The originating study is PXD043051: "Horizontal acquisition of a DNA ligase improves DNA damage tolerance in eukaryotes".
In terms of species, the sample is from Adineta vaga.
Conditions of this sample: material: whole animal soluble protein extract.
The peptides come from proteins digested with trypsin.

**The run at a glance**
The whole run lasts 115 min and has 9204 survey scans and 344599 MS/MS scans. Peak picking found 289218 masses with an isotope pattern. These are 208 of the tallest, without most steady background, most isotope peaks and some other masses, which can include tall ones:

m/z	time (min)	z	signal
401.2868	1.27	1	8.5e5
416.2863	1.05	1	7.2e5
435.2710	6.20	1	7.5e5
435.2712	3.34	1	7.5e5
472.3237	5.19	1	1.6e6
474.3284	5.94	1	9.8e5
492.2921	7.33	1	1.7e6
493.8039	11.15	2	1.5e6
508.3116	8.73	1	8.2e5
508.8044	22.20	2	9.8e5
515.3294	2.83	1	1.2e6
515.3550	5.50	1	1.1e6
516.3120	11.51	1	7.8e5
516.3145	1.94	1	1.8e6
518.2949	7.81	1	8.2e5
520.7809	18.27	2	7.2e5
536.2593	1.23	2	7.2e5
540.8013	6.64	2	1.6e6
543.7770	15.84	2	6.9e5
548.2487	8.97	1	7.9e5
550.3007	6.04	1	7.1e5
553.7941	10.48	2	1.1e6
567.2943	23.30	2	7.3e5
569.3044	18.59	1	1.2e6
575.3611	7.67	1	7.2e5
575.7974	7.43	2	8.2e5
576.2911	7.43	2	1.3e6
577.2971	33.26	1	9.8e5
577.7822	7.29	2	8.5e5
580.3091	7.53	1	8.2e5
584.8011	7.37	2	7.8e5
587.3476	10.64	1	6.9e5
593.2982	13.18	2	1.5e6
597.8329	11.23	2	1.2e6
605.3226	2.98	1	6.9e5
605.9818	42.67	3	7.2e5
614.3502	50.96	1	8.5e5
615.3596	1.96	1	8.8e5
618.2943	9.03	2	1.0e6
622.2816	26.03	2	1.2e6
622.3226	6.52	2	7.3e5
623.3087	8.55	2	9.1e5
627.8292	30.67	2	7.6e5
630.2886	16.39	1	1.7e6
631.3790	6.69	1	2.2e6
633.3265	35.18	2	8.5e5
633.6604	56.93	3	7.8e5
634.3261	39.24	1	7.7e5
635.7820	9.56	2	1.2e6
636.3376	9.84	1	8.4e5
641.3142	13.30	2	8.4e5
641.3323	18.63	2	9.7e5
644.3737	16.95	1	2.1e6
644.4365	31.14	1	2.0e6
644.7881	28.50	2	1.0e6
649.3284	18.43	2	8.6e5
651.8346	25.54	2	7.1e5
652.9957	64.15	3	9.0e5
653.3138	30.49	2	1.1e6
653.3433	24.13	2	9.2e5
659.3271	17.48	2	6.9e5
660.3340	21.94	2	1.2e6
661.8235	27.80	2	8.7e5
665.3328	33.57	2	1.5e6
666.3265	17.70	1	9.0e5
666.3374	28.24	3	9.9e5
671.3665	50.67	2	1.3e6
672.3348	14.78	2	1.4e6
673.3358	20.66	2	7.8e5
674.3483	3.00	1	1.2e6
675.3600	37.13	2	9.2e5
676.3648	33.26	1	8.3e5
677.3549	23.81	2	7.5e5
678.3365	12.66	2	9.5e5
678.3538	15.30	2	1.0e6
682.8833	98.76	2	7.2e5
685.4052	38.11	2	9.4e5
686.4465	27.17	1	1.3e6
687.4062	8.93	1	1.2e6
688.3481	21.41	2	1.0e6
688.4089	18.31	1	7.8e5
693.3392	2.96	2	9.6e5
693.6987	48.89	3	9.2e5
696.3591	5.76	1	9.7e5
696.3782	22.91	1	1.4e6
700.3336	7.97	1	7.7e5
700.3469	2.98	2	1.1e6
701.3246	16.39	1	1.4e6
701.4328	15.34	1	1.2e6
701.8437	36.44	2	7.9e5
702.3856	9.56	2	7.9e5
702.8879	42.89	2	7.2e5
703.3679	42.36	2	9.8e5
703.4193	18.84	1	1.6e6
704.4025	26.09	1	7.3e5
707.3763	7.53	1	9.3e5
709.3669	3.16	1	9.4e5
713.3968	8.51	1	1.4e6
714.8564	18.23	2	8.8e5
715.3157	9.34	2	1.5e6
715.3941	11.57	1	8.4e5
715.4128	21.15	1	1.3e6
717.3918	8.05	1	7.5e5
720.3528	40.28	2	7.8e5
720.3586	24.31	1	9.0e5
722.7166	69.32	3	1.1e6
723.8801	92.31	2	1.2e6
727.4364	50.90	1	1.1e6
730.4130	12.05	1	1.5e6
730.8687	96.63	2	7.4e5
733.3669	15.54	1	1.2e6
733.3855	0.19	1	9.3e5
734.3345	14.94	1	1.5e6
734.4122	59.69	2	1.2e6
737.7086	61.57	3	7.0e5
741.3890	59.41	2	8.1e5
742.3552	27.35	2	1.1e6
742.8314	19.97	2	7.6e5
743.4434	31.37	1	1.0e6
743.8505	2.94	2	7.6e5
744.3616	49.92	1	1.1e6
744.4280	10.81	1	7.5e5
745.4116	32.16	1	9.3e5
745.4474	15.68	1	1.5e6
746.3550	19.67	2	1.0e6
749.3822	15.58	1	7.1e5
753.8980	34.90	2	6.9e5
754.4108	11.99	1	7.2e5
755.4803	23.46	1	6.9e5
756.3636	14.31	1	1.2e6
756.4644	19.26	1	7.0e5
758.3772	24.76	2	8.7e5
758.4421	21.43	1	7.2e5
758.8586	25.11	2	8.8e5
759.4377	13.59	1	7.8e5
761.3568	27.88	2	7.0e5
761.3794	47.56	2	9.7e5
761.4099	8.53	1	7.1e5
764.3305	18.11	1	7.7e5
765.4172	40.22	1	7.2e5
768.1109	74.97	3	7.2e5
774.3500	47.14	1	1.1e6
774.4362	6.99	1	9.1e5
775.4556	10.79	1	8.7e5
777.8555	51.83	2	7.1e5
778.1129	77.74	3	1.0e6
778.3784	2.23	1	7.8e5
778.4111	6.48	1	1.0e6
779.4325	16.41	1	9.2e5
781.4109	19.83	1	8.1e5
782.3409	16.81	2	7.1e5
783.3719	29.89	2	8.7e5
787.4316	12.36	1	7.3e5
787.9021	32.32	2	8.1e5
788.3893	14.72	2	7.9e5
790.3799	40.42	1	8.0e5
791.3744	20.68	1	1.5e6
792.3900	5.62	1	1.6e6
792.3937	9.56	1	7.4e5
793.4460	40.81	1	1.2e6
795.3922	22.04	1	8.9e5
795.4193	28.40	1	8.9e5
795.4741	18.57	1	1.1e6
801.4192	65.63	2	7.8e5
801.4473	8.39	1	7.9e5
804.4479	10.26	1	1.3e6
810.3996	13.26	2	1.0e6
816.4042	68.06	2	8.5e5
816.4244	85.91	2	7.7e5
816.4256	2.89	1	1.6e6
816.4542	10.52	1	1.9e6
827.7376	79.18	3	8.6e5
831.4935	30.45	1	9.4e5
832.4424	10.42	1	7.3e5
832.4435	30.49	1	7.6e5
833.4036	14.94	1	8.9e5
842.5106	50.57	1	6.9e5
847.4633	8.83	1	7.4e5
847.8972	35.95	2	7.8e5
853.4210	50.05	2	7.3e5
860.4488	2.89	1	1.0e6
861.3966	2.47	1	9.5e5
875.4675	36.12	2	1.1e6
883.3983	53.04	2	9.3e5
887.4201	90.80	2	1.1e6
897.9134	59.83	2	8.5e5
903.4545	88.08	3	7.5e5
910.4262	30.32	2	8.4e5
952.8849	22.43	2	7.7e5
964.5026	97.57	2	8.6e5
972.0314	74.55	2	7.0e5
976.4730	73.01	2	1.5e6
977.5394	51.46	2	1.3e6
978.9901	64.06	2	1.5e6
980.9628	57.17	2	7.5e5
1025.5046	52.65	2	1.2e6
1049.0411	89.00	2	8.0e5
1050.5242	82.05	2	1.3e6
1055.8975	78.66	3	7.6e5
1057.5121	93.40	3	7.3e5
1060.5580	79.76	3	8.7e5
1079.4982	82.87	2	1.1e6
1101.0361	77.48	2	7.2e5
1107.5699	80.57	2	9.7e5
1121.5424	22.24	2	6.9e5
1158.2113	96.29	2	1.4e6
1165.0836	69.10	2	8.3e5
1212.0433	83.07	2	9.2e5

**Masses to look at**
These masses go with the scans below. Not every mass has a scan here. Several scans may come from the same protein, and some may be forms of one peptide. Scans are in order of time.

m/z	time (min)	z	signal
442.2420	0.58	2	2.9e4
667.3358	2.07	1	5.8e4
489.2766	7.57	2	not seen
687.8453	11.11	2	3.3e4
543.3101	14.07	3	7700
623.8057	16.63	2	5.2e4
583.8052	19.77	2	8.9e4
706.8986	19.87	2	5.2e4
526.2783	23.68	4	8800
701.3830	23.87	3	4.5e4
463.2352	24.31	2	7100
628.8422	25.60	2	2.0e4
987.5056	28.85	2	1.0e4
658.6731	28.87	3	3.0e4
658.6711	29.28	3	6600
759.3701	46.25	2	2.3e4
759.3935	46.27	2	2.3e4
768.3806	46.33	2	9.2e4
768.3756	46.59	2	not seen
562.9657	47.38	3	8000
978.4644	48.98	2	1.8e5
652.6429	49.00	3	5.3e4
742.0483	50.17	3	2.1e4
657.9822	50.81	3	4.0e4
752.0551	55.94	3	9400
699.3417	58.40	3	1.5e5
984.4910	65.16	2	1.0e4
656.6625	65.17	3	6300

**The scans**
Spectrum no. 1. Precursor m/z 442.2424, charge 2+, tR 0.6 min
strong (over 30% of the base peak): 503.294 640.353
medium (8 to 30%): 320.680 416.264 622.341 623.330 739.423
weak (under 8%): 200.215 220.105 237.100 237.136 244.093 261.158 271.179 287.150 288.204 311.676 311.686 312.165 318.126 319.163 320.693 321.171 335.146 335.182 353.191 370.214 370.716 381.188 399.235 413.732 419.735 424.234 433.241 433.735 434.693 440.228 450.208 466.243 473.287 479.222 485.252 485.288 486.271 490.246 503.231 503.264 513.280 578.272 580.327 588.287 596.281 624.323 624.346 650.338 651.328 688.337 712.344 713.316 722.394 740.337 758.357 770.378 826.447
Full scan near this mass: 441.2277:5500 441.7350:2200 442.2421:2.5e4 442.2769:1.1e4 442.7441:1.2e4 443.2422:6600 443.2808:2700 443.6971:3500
Leading candidate: GSVHSQIR 99%
Ions assigned:
  237.14 VH internal
  271.18 y2-NH3
  288.20 y2
  311.68 y5-H2O++
  312.17 y5-NH3++
  320.68 y5++
  353.19 a4
  370.21 y6++
  381.19 b4
  399.24 y3-NH3
  413.73 y7++
  416.26 y3
  433.24 parent-H2O++
  450.21 b5-H2O
  466.24 HSQI internal
  485.29 y4-H2O
  486.27 y4-NH3
  503.29 y4
  578.27 b6-H2O
  596.28 b6
  622.34 y5-H2O
  623.33 y5-NH3
  640.35 y5
  722.39 y6-NH3
  739.42 y6
  826.45 y7

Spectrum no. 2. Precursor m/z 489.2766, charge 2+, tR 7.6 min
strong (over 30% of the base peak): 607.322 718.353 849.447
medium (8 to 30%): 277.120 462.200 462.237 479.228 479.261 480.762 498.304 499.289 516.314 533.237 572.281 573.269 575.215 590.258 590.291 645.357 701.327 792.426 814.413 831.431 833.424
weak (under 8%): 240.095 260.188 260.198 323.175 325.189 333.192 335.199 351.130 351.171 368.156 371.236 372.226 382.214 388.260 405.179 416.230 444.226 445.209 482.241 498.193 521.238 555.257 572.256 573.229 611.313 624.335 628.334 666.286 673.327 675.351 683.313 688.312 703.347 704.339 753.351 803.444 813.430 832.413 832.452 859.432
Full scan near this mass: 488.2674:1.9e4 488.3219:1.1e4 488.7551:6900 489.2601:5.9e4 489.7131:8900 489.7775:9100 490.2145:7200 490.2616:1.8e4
Leading candidate: KGFEQQIK 99%
Ions assigned:
  260.20 y2
  277.12 FE internal
  333.19 b3
  351.17 b6-NH3++
  371.24 y3-NH3
  388.26 y3
  405.18 FEQ internal
  416.23 b7++
  444.23 b4-H2O
  445.21 b4-NH3
  462.20 GFEQ internal
  462.24 b4
  480.76 parent-NH3++
  498.30 y4-H2O
  499.29 y4-NH3
  516.31 y4
  533.24 FEQQ internal
  572.28 b5-H2O
  573.27 b5-NH3
  590.29 b5
  628.33 y5-NH3
  645.36 y5
  701.33 b6-NH3
  718.35 b6
  792.43 y6
  803.44 a7
  813.43 b7-H2O
  814.41 b7-NH3
  831.43 b7
  832.41 y7-NH3
  849.45 y7

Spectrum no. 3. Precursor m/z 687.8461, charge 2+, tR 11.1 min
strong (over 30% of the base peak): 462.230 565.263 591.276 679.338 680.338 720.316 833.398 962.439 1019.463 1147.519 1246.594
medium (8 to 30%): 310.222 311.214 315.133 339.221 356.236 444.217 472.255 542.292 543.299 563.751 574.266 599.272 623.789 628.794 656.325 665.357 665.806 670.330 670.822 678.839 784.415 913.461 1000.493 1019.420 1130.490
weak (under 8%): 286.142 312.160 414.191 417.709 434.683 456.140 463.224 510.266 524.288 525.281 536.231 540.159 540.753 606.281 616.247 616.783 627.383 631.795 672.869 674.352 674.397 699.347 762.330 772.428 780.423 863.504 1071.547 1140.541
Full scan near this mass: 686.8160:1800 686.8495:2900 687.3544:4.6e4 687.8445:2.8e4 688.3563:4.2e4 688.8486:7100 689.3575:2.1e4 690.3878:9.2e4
Leading candidate: KVQGELEESAER 99%
Ions assigned:
  444.22 y4-H2O
  462.23 y4
  524.29 b5-H2O
  542.29 b5
  565.26 y10-H2O++
  574.27 y10++
  591.28 y5
  623.79 y11++
  678.84 parent-H2O++
  679.34 parent-NH3++
  720.32 y6
  784.42 b7
  833.40 y7
  913.46 b8
  962.44 y8
  1000.49 b9
  1019.46 y9
  1130.49 y10-NH3
  1147.52 y10
  1246.59 y11

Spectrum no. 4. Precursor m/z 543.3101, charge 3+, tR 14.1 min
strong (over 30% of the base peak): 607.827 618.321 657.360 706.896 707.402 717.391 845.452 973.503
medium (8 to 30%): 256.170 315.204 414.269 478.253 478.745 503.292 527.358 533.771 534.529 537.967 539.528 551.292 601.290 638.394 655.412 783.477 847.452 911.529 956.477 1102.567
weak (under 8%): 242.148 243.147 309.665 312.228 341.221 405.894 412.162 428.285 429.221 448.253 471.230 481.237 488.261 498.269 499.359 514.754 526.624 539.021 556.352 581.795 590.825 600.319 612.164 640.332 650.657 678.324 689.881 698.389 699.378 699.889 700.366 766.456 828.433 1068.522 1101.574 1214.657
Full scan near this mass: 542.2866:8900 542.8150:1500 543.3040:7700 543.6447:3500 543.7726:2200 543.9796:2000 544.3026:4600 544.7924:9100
Leading candidate: no peptide assigned

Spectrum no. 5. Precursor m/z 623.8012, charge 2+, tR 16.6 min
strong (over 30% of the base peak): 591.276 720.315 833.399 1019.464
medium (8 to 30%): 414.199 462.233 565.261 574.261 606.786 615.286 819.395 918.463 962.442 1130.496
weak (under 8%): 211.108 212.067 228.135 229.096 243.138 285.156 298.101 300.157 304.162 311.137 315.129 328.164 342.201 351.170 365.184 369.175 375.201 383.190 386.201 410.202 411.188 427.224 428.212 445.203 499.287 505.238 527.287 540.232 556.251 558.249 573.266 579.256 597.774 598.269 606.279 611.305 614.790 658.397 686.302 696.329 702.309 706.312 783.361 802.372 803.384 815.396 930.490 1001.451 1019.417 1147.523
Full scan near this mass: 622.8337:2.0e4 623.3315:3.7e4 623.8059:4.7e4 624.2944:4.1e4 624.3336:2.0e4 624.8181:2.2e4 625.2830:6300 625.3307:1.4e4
Compared with scan 3, this peptide measures about 128.09 Da lighter. Shared peaks include scan 3's y4, y5, y6, y7, y8, y9, y10 and y10++. Shifted by that mass: scan 3's b5 to 414.20 (b4 here).
Leading candidate: VQGELEESAER 99%
Ions assigned:
  211.11 b2-NH3
  228.14 b2
  285.16 b3
  300.16 GEL internal
  304.16 y2
  315.13 QGE internal
  375.20 y3
  386.20 a4
  414.20 b4
  428.21 QGEL internal
  445.20 y4-NH3
  462.23 y4
  499.29 a5
  527.29 b5
  565.26 y10-H2O++
  573.27 y5-H2O
  574.26 y10++
  591.28 y5
  614.79 parent-H2O++
  615.29 parent-NH3++
  702.31 y6-H2O
  720.32 y6
  815.40 y7-H2O
  833.40 y7
  962.44 y8
  1001.45 y9-H2O
  1019.46 y9
  1130.50 y10-NH3
  1147.52 y10

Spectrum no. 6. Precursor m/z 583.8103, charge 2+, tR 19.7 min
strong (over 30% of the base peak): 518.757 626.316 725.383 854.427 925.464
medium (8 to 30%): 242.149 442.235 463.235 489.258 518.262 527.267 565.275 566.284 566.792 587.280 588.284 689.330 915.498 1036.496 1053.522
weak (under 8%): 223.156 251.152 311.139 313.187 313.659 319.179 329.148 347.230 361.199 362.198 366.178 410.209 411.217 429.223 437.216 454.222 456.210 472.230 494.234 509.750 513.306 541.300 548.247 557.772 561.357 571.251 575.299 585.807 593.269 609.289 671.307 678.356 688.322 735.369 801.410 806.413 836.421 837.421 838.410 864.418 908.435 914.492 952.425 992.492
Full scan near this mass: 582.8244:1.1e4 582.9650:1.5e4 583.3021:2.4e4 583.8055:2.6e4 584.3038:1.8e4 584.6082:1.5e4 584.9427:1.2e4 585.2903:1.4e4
Leading candidate: LQAEVHQWR 99%
Ions assigned:
  242.15 b2
  313.19 b3
  313.66 y4++
  329.15 QAE internal
  361.20 y2
  366.18 EVH internal
  437.22 AEVH internal
  442.24 b4
  463.24 y7++
  472.23 y3-NH3
  489.26 y3
  494.23 EVHQ internal
  513.31 a5
  518.26 y8-H2O++
  518.76 y8-NH3++
  527.27 y8++
  541.30 b5
  575.30 parent-NH3++
  609.29 y4-NH3
  626.32 y4
  678.36 b6
  725.38 y5
  806.41 b7
  836.42 y6-H2O
  854.43 y6
  908.44 y7-NH3
  925.46 y7
  992.49 b8
  1036.50 y8-NH3
  1053.52 y8

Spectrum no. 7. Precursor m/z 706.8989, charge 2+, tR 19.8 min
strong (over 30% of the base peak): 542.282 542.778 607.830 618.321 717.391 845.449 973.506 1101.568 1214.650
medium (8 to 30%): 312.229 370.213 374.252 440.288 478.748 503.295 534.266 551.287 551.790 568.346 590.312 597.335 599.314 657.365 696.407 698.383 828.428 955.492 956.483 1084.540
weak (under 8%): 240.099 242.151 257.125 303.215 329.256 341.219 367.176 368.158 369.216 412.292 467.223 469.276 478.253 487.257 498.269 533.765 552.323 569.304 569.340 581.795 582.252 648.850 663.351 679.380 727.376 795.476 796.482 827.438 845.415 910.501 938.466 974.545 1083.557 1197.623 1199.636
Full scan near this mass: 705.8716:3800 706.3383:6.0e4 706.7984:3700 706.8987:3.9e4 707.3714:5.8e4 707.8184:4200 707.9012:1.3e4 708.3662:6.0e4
Leading candidate: no reliable match

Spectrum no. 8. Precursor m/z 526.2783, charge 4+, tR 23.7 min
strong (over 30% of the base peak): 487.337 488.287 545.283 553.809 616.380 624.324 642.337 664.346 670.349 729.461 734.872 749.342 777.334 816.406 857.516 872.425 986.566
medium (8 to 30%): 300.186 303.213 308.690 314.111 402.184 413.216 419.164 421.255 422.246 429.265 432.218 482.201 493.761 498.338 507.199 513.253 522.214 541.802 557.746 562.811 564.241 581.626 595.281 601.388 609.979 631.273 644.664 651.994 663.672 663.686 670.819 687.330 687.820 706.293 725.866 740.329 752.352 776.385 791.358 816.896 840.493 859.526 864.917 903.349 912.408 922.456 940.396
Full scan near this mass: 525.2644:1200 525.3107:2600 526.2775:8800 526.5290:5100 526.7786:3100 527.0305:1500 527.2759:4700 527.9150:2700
Leading candidate: LKTQYEESHEQIEALRK 50%; else IKTQYEESHEQIEALRK 50%
The I/L forms fit the peaks equally well.
Ions assigned under the best match:
  303.21 y2
  308.69 y5++
  429.27 y7++
  482.20 SHEQ internal
  487.34 y4
  553.81 y9-NH3++
  616.38 y5
  663.67 y16+++
  670.35 y11++
  687.33 b11++
  725.87 y12-H2O++
  729.46 y6
  734.87 y12++
  816.41 y13++
  840.49 y7-NH3
  857.52 y7
  922.46 y15-NH3++
  986.57 y8

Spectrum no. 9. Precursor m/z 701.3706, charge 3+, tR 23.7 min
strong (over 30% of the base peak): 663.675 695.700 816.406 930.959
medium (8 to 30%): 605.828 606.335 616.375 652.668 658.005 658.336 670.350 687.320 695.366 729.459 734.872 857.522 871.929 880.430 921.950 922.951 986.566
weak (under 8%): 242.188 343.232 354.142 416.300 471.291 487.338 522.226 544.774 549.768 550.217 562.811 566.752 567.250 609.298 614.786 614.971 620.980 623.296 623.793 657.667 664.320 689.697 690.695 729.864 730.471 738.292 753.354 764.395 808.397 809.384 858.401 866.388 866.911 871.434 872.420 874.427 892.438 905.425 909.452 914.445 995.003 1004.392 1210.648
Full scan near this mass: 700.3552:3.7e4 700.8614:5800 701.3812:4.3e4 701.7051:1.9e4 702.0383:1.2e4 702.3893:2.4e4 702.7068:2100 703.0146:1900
Leading candidate: LKTQYEESHEQIEALRK 50%; else IKTQYEESHEQIEALRK 50%
The I/L forms fit the peaks equally well.
Ions assigned under the best match:
  242.19 b2
  343.23 b3
  354.14 ESH internal
  416.30 y3
  471.29 b4
  487.34 y4
  549.77 b9-H2O++
  550.22 QYEE internal
  605.83 y10++
  606.34 y10++ M+1
  614.79 b10-NH3++
  616.38 y5
  623.30 b10++
  663.68 y16+++
  670.35 y11++
  687.32 b11++
  695.37 parent-H2O+++
  695.70 parent-NH3+++
  729.46 y6
  734.87 y12++
  808.40 b13++
  816.41 y13++
  857.52 y7
  871.43 y14-H2O++
  871.93 y14-NH3++
  874.43 b7-H2O
  880.43 y14++
  892.44 b7
  921.95 y15-H2O++
  930.96 y15++
  986.57 y8
  995.00 y16++
  1210.65 y10

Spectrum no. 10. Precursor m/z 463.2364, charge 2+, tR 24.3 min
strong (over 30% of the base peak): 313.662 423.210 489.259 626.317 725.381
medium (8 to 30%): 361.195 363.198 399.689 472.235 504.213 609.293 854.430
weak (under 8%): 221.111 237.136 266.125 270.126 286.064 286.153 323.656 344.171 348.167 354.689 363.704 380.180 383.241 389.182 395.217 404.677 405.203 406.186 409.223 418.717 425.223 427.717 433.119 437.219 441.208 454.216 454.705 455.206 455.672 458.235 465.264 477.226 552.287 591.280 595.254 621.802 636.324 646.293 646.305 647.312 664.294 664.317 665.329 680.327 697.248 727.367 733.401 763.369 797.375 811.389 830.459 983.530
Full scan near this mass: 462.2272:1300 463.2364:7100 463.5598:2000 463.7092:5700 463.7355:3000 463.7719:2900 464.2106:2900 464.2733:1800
Compared with scan 6, this peptide measures about 241.15 Da lighter. The peaks in common include scan 6's y2, y3, y4, y4++, y5 and y6. Moved by the same mass: that scan's b6 to 437.22 (b4 here).
Leading candidate: AEVHQWR 98%
Ions assigned:
  237.14 VH internal
  266.13 HQ internal
  313.66 y4++
  344.17 y2-NH3
  361.20 y2
  363.20 y5++
  409.22 a4
  418.72 y6-H2O++
  427.72 y6++
  437.22 b4
  472.24 y3-NH3
  489.26 y3
  609.29 y4-NH3
  626.32 y4
  725.38 y5
  854.43 y6

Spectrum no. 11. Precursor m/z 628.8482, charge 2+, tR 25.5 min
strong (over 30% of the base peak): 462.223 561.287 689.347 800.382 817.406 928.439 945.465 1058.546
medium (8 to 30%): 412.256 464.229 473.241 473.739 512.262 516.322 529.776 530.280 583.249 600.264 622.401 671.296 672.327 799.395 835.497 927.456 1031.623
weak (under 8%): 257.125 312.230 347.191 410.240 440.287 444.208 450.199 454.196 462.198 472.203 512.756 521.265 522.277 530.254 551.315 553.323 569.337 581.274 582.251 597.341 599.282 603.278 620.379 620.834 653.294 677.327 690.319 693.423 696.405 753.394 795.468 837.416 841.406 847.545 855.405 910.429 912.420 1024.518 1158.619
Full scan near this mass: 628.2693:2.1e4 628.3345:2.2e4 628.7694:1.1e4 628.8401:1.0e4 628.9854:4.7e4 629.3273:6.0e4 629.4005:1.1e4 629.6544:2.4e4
Leading candidate: no reliable match

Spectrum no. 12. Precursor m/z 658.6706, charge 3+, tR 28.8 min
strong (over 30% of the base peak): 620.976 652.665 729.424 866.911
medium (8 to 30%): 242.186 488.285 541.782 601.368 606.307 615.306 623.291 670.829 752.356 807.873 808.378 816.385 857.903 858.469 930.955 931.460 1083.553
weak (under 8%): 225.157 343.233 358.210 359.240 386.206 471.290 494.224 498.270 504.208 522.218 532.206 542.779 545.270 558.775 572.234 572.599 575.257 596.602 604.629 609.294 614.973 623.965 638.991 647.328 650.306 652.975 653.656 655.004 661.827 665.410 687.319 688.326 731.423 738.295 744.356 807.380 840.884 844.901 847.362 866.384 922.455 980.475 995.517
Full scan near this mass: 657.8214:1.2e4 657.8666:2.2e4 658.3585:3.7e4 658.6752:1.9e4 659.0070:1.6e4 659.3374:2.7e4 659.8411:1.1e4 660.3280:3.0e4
Leading candidate: LKTQYEESHEQIEALR 50%; else IKTQYEESHEQIEALR 50%
The I/L forms fit the peaks equally well.
Ions assigned under the best match:
  225.16 b2-NH3
  242.19 b2
  343.23 b3
  358.21 KTQ internal
  359.24 y3
  471.29 b4
  488.29 y4
  498.27 y8++
  522.22 TQYE internal
  541.78 y9++
  558.78 b9++
  601.37 y5
  606.31 y10++
  620.98 y15+++
  623.29 b10++
  652.67 parent-H2O+++
  661.83 y11-H2O++
  670.83 y11++
  687.32 b11++
  729.42 y6
  752.36 y12++
  807.38 y13-H2O++
  807.87 y13-NH3++
  808.38 b13++
  816.39 y13++
  857.90 y14-H2O++
  858.47 y7
  866.91 y14++
  922.46 y15-NH3++
  930.96 y15++
  931.46 y15++ M+1
  995.52 y8

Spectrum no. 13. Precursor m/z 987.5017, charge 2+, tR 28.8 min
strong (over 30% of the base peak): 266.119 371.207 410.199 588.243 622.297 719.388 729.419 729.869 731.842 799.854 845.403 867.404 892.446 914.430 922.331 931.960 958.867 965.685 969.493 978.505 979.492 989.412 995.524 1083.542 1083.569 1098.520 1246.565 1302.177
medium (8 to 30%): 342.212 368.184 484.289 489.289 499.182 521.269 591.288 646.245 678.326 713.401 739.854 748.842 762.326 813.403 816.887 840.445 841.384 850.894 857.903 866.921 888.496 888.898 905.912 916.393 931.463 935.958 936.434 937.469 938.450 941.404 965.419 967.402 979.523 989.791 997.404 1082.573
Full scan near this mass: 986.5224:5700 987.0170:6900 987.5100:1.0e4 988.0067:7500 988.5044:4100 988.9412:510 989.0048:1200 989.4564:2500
Leading candidate: LKTQYEESHEQIEALR 45%; else IKTQYEESHEQIEALR 45%
The I/L forms fit the peaks equally well.
Ions assigned under the best match:
  342.21 y3-NH3
  678.33 b11-H2O++
  729.42 y6
  840.45 y7-H2O
  857.90 y14-H2O++
  866.92 y14++
  892.45 b7
  978.51 parent-H2O++
  979.49 b8
  995.52 y8
  1082.57 y9
  1098.52 b9-H2O

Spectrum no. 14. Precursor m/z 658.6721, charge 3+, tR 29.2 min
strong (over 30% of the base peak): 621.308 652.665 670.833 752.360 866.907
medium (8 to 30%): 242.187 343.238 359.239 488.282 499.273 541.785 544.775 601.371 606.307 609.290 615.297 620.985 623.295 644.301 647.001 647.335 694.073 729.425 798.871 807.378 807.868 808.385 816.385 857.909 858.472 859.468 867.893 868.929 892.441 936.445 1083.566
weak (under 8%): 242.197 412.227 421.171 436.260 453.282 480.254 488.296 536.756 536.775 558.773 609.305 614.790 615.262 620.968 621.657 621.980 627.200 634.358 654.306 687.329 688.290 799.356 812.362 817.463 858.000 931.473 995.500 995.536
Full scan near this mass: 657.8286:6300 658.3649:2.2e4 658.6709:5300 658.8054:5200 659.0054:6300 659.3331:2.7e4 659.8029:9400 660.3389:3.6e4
Leading candidate: LKTQYEESHEQIEALR 50%; else IKTQYEESHEQIEALR 50%
The I/L forms fit the peaks equally well.
Ions assigned under the best match:
  242.19 b2
  343.24 b3
  359.24 y3
  421.17 QYE internal
  453.28 b4-H2O
  488.28 y4
  541.79 y9++
  558.77 b9++
  601.37 y5
  606.31 y10++
  623.30 b10++
  634.36 b5
  652.67 parent-H2O+++
  670.83 y11++
  687.33 b11++
  729.43 y6
  752.36 y12++
  807.38 y13-H2O++
  807.87 y13-NH3++
  808.39 b13++
  816.39 y13++
  857.91 y14-H2O++
  858.47 y7
  866.91 y14++
  892.44 b7
  995.54 y8

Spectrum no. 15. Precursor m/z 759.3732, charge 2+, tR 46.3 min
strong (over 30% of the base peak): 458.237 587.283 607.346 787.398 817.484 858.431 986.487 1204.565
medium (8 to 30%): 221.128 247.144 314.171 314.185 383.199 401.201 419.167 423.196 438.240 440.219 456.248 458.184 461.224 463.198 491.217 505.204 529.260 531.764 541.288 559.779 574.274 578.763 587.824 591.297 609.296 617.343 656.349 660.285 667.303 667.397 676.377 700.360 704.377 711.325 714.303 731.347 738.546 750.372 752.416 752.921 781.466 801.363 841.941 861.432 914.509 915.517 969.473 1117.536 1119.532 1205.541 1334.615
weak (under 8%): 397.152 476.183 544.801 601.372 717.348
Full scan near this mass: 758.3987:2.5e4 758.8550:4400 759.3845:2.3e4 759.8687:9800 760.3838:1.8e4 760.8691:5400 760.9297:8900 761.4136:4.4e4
Leading candidate: ALESMQASLEAET(-h2o)R 60%; else ALESMQASLEAE(-h2o)TR 30%
The fragments leave the site open.
Ions assigned under the best match:
  314.17 b3
  383.20 b4-H2O
  401.20 b4
  440.22 y4-H2O
  458.24 y4
  476.18 ESMQ internal
  587.28 y5
  667.30 y12++
  700.36 y6
  714.30 b7-NH3
  731.35 b7
  750.37 parent-H2O++
  787.40 y7
  858.43 y8
  969.47 y9-NH3
  986.49 y9
  1117.54 y10
  1204.57 y11

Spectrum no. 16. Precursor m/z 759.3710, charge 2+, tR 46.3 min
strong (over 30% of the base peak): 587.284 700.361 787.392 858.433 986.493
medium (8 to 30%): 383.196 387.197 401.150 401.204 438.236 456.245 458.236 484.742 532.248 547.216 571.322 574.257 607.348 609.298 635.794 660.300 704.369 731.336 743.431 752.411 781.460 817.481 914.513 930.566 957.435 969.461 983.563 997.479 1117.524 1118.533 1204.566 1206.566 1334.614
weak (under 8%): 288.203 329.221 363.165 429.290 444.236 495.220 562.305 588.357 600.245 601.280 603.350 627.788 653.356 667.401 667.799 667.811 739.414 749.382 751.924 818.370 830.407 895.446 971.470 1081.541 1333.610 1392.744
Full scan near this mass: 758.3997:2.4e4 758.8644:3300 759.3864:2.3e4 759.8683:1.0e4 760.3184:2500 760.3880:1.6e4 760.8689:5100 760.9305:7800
Leading candidate: ALESMQASLEAET(-h2o)R 60%; else ALESMQASLEAE(-h2o)TR 30%
The fragments leave the site open.
Ions assigned under the best match:
  383.20 b4-H2O
  387.20 y3
  401.20 b4
  458.24 y4
  484.74 y9-H2O++
  532.25 b5
  587.28 y5
  660.30 b6
  700.36 y6
  731.34 b7
  787.39 y7
  818.37 b8
  858.43 y8
  969.46 y9-NH3
  986.49 y9
  1117.52 y10
  1204.57 y11
  1333.61 y12

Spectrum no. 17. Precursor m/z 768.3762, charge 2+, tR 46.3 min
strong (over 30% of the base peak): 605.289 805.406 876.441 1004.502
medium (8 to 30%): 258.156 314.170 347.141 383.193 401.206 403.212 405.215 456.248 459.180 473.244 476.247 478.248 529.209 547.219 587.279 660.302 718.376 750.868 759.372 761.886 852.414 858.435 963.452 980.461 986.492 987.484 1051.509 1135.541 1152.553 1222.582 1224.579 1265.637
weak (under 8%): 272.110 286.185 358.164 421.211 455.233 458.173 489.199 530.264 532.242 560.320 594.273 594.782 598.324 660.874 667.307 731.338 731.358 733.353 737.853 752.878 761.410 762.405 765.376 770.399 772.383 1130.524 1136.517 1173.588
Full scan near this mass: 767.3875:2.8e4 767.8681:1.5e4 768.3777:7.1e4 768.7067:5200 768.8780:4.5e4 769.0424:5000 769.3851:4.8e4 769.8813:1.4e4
Leading candidate: ALESMQASLEAETR 99%
Ions assigned:
  258.16 y2-H2O
  314.17 b3
  347.14 SMQ internal
  383.19 b4-H2O
  401.21 b4
  403.21 y7++
  405.22 y3
  476.25 y4
  532.24 b5
  587.28 y5-H2O
  605.29 y5
  660.30 b6
  667.31 y12-H2O++
  718.38 y6
  731.34 b7
  759.37 parent-H2O++
  805.41 y7
  858.44 y8-H2O
  876.44 y8
  986.49 y9-H2O
  987.48 y9-NH3
  1004.50 y9
  1135.54 y10
  1222.58 y11

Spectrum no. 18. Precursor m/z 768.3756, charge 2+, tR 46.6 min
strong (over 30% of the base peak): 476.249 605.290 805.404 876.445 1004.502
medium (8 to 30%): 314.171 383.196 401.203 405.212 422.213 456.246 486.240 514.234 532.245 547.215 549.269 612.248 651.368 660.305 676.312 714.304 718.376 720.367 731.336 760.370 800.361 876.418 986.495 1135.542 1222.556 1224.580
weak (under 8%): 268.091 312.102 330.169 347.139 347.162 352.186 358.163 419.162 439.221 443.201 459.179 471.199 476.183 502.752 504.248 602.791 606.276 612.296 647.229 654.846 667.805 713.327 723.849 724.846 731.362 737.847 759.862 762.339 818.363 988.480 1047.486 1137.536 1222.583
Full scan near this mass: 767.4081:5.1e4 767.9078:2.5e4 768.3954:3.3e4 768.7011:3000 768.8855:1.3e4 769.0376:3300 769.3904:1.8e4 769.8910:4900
The same precursor as scan 17 and at about the same time. The peaks in common include scan 17's y4, y5, y6, y7, y8, y9, y10 and y11.
Leading candidate: ALESMQASLEAETR 99%
Ions assigned:
  314.17 b3
  330.17 LES internal
  347.14 SMQ internal
  383.20 b4-H2O
  401.20 b4
  405.21 y3
  476.18 ESMQ internal
  476.25 y4
  502.75 y9++
  504.25 a5
  514.23 b5-H2O
  532.25 b5
  602.79 y11-H2O++
  605.29 y5
  660.31 b6
  667.81 y12-NH3++
  676.31 y12++
  713.33 b7-H2O
  718.38 y6
  723.85 y13-H2O++
  731.34 b7
  759.86 parent-NH3++
  760.37 parent-NH3++ M+1
  800.36 b8-H2O
  805.40 y7
  818.36 b8
  876.45 y8
  986.50 y9-H2O
  1004.50 y9
  1135.54 y10
  1222.58 y11

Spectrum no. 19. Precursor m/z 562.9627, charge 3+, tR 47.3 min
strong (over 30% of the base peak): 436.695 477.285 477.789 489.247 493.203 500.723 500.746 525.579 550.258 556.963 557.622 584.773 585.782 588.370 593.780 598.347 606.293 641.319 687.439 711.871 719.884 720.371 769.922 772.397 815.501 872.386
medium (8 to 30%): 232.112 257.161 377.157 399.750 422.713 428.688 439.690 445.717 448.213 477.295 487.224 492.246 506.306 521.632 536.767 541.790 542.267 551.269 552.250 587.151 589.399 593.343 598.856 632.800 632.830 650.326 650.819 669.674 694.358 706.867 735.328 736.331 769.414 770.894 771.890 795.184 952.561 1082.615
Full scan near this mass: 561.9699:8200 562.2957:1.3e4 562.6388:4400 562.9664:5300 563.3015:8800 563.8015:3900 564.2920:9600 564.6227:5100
Leading candidate: TVEEFEHQVSLLQK 99%
Ions assigned:
  257.16 y2-H2O
  399.75 y7-NH3++
  436.70 b7++
  500.72 b8++
  550.26 b9++
  556.96 parent-H2O+++
  584.77 b10-H2O++
  588.37 y5
  593.78 b10++
  641.32 b11-H2O++
  650.33 b11++
  687.44 y6
  706.87 b12++
  735.33 b6
  770.89 b13++
  815.50 y7
  872.39 b7
  952.56 y8

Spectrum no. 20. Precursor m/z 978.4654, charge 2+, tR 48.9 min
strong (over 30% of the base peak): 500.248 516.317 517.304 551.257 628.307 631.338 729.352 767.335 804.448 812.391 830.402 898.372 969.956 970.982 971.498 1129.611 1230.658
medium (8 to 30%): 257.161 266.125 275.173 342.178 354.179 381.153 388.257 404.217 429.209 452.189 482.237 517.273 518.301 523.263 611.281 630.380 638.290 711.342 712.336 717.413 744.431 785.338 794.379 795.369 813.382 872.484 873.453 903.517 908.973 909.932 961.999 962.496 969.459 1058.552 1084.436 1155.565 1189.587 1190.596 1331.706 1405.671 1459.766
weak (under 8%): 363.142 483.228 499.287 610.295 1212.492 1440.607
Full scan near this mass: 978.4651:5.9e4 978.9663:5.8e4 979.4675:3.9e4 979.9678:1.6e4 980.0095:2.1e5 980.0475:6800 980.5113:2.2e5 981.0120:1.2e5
Leading candidate: HQDAVSEMGEQIDQLQK 99%
Ions assigned:
  257.16 y2-H2O
  266.13 b2
  275.17 y2
  363.14 b3-H2O
  381.15 b3
  388.26 y3
  452.19 b4
  499.29 y4-NH3
  516.32 y4
  523.26 a5
  551.26 b5
  610.30 a6
  631.34 y5
  638.29 b6
  744.43 y6
  767.34 b7
  872.48 y7
  898.37 b8
  909.93 y16++
  969.46 parent-H2O++
  969.96 parent-NH3++
  1058.55 y9
  1084.44 b10
  1189.59 y10
  1190.60 y10 M+1
  1212.49 b11
  1405.67 y12
  1440.61 b13

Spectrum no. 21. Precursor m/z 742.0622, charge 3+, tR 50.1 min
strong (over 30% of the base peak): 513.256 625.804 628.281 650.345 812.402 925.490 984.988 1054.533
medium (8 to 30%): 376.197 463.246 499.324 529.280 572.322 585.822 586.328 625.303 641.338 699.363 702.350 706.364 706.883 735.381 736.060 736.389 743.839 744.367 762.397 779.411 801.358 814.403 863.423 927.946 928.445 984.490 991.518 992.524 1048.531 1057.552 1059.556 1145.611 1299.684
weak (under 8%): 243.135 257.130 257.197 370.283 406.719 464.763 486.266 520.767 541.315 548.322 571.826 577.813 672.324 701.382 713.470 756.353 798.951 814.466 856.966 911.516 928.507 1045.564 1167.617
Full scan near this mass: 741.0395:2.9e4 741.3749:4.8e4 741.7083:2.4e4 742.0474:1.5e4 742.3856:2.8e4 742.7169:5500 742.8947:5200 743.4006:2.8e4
Leading candidate: KKLESDINELEIALDHSNR 99%
Ions assigned:
  243.14 LE internal
  257.13 y4++
  257.20 b2
  370.28 b3
  376.20 y3
  463.25 y8++
  464.76 b8++
  499.32 b4
  513.26 y4
  520.77 b9-NH3++
  529.28 b9++
  585.82 b10++
  586.33 b10++ M+1
  628.28 y5
  641.34 b11-H2O++
  650.35 b11++
  699.36 y18+++
  701.38 b6
  706.88 b12++
  736.06 parent-H2O+++
  736.39 parent-NH3+++
  762.40 y13++
  798.95 b14++
  812.40 y7
  814.47 b7
  863.42 y15++
  925.49 y8
  927.95 y16++
  928.45 y16++ M+1
  928.51 b8
  984.49 y17++
  984.99 y17++ M+1
  1048.53 y18++
  1054.53 y9
  1057.55 b9
  1167.62 y10
  1299.68 b11

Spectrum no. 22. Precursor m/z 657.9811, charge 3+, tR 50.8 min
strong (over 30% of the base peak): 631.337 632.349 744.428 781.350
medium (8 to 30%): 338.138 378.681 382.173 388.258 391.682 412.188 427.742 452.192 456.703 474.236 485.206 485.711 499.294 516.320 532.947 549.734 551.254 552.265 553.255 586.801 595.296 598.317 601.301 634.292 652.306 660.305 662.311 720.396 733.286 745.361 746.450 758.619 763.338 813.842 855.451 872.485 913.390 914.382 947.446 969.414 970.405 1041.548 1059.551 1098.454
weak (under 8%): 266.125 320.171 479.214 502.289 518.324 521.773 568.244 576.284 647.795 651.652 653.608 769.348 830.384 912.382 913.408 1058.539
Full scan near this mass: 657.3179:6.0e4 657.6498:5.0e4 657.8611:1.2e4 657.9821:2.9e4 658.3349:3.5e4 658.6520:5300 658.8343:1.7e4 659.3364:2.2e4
Against scan 20, this peptide measures about 16.01 Da heavier. Shared peaks include scan 20's b4, b5, y3, y4, y5, y6, y7 and y9. Moved by the same mass: scan 20's b8 to 914.38.
Leading candidate: HQDAVSEM(ox)GEQIDQLQK 90%
Ions assigned:
  266.13 b2
  388.26 y3
  427.74 y7-H2O++
  452.19 b4
  499.29 y4-NH3
  516.32 y4
  551.25 b5
  631.34 y5
  652.31 parent-NH3+++
  744.43 y6
  855.45 y7-NH3
  872.49 y7
  913.41 b16++
  914.38 b8
  1058.54 y9

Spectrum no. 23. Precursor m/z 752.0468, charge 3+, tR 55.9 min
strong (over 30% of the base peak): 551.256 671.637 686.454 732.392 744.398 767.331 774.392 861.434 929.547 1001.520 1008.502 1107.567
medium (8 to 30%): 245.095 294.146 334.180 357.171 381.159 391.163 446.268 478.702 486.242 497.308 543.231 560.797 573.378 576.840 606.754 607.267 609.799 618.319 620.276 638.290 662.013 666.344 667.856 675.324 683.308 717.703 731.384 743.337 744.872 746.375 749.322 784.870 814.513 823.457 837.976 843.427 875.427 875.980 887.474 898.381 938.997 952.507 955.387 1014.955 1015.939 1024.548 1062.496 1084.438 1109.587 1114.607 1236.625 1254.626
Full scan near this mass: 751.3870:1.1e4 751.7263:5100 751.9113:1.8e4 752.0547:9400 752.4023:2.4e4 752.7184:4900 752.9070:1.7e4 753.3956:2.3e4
Relative to scan 20, this peptide measures about 298.20 Da heavier. Shared peaks include scan 20's b3, b5, b6, b7, b8 and b10. Shifted by that mass: that scan's y2 to 573.38 (y4 here), y3 to 686.45 (y5 here), y4 to 814.51 (y6 here), y5 to 929.55 (y7 here).
Leading candidate: HQDAVSEMGEQIDQLQK(cam)LK 65%; else HQDAVSEMGEQIDQLQKLK(cam) 5%
The fragments leave the site open.
Ions assigned under the best match:
  381.16 b3
  551.26 b5
  573.38 y4
  576.84 y9-H2O++
  606.75 b11++
  620.28 b6-H2O
  638.29 b6
  686.45 y5
  744.40 y12++
  746.38 parent-NH3+++
  749.32 b7-H2O
  767.33 b7
  814.51 y6
  843.43 y14-H2O++
  898.38 b8
  929.55 y7
  955.39 b9
  1084.44 b10

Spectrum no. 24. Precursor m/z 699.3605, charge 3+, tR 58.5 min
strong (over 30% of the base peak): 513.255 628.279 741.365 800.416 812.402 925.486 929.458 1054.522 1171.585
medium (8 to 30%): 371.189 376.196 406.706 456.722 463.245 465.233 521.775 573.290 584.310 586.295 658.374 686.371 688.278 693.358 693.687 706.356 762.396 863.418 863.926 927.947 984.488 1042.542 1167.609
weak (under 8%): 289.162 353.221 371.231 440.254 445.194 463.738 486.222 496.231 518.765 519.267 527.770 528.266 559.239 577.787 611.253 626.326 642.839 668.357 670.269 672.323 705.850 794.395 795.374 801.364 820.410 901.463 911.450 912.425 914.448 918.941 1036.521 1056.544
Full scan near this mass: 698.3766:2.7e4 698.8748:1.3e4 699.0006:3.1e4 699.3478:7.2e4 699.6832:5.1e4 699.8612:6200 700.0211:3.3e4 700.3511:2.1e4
Compared with scan 21, this peptide measures about 128.11 Da lighter. Recurring here: that scan's y8, y8++, y9, y10, y13++, y15++, y16++ and y17++. Moved by the same mass, divided by the ion's charge: that scan's b6 to 573.29 (b5 here), b7 to 686.37 (b6 here), b8 to 800.42 (b7 here), b9 to 929.46 (b8 here), b9++ to 465.23 (b8++ here).
Leading candidate: KLESDINELEIALDHSNR 99%
Ions assigned:
  289.16 y2
  353.22 b3-H2O
  371.19 y6++
  371.23 b3
  376.20 y3
  406.71 y7++
  440.25 b4-H2O
  445.19 LESD internal
  456.72 b8-NH3++
  463.25 y8++
  465.23 b8++
  486.22 NELE internal
  496.23 y4-NH3
  513.26 y4
  518.77 y9-H2O++
  521.78 b9++
  527.77 y9++
  573.29 b5
  577.79 b10-NH3++
  584.31 y10++
  586.30 b10++
  611.25 y5-NH3
  628.28 y5
  642.84 b11++
  658.37 a6
  668.36 b6-H2O
  686.37 b6
  693.36 parent-H2O+++
  693.69 parent-NH3+++
  705.85 y12++
  706.36 y12++ M+1
  741.37 y6
  762.40 y13++
  794.40 y7-H2O
  795.37 y7-NH3
  800.42 b7
  812.40 y7
  863.42 y15++
  863.93 y15++ M+1
  901.46 a8
  911.45 b8-H2O
  912.43 b8-NH3
  918.94 y16-H2O++
  925.49 y8
  927.95 y16++
  929.46 b8
  984.49 y17++
  1036.52 y9-H2O
  1042.54 b9
  1054.52 y9
  1167.61 y10
  1171.59 b10

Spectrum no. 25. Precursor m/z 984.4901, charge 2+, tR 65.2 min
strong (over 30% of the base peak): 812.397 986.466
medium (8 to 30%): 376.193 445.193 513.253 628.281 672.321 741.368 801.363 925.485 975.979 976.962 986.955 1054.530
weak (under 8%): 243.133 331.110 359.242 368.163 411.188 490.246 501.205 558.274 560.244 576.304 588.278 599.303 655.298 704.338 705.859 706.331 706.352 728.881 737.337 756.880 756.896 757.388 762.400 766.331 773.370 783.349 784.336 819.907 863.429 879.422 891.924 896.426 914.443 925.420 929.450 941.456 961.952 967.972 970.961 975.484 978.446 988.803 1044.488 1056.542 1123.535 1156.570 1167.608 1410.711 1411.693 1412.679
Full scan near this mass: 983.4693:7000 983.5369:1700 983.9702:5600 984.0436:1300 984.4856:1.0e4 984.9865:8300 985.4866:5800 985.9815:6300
Against scan 24, this peptide measures about 128.09 Da lighter. Recurring here: that scan's y6, y7, y8, y9, y10, y12++, y13++ and y15++. Shifted by that mass: that scan's b3 to 243.13 (b2 here), b5 to 445.19 (b4 here), b6 to 558.27 (b5 here), b7 to 672.32 (b6 here), b8 to 801.36 (b7 here).
Leading candidate: LESDINELEIALDHSNR 99%
Ions assigned:
  243.13 b2
  376.19 y3
  445.19 b4
  513.25 y4
  558.27 b5
  628.28 y5
  655.30 b6-NH3
  672.32 b6
  705.86 y12++
  741.37 y6
  762.40 y13++
  773.37 a7
  783.35 b7-H2O
  784.34 b7-NH3
  801.36 b7
  812.40 y7
  819.91 y14++
  863.43 y15++
  896.43 b8-H2O
  914.44 b8
  925.49 y8
  975.48 parent-H2O++
  975.98 parent-NH3++
  1054.53 y9
  1156.57 b10
  1167.61 y10
  1410.71 y12

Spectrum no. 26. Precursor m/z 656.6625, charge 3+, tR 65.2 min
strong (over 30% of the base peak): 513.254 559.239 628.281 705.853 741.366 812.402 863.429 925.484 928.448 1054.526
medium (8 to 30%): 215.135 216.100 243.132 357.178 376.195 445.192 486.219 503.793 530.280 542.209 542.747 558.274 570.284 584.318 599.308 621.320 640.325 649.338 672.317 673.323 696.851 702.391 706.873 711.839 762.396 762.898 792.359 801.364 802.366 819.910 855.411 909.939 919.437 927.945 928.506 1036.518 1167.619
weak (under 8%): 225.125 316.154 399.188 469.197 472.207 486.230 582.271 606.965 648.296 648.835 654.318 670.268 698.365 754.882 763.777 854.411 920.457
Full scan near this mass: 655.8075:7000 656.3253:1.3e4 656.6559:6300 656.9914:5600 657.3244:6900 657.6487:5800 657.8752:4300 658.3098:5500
The same neutral mass as scan 25, in a different charge state and at about the same time. Shared peaks include that scan's y7, y8, y9, y10, y12++, y13++, y14++ and y15++.
Leading candidate: LESDINELEIALDHSNR 99%
Ions assigned:
  215.14 a2
  225.13 b2-H2O
  243.13 b2
  357.18 INE internal
  376.20 y3
  445.19 b4
  472.21 DINE internal
  486.22 NELE internal
  513.25 y4
  530.28 a5
  558.27 b5
  584.32 y10++
  628.28 y5
  640.33 y11-NH3++
  648.84 y11++
  649.34 y11++ M+1
  654.32 b6-H2O
  672.32 b6
  696.85 y12-H2O++
  705.85 y12++
  741.37 y6
  762.40 y13++
  762.90 y13++ M+1
  801.36 b7
  802.37 b7 M+1
  812.40 y7
  819.91 y14++
  854.41 y15-H2O++
  863.43 y15++
  919.44 y16-NH3++
  925.48 y8
  927.95 y16++
  928.45 y16++ M+1
  1036.52 y9-H2O
  1054.53 y9
  1167.62 y10

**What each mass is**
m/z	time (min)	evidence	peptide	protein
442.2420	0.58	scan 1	GSVHSQIR	Myosin heavy chain (A0A814UHK3)
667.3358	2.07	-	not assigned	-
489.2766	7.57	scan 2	KGFEQQIK	Myosin heavy chain (A0A814UHK3)
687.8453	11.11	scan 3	KVQGELEESAER	Myosin heavy chain (A0A814UHK3)
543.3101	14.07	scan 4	not assigned	-
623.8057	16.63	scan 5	VQGELEESAER	Myosin heavy chain (A0A814UHK3)
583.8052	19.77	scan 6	LQAEVHQWR	Myosin heavy chain (A0A814UHK3)
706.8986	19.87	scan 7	not assigned	-
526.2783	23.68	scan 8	LKTQYEESHEQIEALRK (I or L uncertain)	Myosin heavy chain (A0A814UHK3)
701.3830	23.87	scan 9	LKTQYEESHEQIEALRK (I or L uncertain)	Myosin heavy chain (A0A814UHK3)
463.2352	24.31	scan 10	AEVHQWR	Myosin heavy chain (A0A814UHK3)
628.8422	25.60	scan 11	not assigned	-
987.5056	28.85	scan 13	LKTQYEESHEQIEALR (I or L uncertain)	Myosin heavy chain (A0A814UHK3)
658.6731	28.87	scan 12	LKTQYEESHEQIEALR (I or L uncertain)	Myosin heavy chain (A0A814UHK3)
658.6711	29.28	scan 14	LKTQYEESHEQIEALR (I or L uncertain)	Myosin heavy chain (A0A814UHK3)
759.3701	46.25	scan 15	ALESMQASLEAET(-h2o)R (site uncertain)	Myosin heavy chain (A0A814UHK3)
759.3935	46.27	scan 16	ALESMQASLEAET(-h2o)R (site uncertain)	Myosin heavy chain (A0A814UHK3)
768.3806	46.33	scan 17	ALESMQASLEAETR	Myosin heavy chain (A0A814UHK3)
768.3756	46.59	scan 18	ALESMQASLEAETR	Myosin heavy chain (A0A814UHK3)
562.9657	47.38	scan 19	TVEEFEHQVSLLQK	Myosin heavy chain (A0A814UHK3)
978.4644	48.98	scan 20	HQDAVSEMGEQIDQLQK	Myosin heavy chain (A0A814UHK3)
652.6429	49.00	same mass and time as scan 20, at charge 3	HQDAVSEMGEQIDQLQK	Myosin heavy chain (A0A814UHK3)
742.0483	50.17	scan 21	KKLESDINELEIALDHSNR	Myosin heavy chain (A0A814UHK3)
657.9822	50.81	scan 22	HQDAVSEM(ox)GEQIDQLQK	Myosin heavy chain (A0A814UHK3)
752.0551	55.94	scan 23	HQDAVSEMGEQIDQLQK(cam)LK (uncertain)	Myosin heavy chain (A0A814UHK3), if the peptide is right
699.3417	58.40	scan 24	KLESDINELEIALDHSNR	Myosin heavy chain (A0A814UHK3)
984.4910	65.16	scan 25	LESDINELEIALDHSNR	Myosin heavy chain (A0A814UHK3)
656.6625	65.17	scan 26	LESDINELEIALDHSNR	Myosin heavy chain (A0A814UHK3)

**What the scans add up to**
- Scans 1, 2, 3, 5, 6, 8, 9, 10, 12, 13, 14, 15, 16, 17, 18, 19, 20, 21, 22, 24, 25 and 26: 14 peptides of Myosin heavy chain (EDS130_LOCUS23763, A0A814UHK3, Adineta ricciae). These scans cover residues 1231-1247, 1325-1338, 1362-1369, 1399-1407, 1519-1535, 1628-1641, 1651-1669, 1819-1826 and 1933-1944 of its 1994 residues. Scan 23 may belong here too.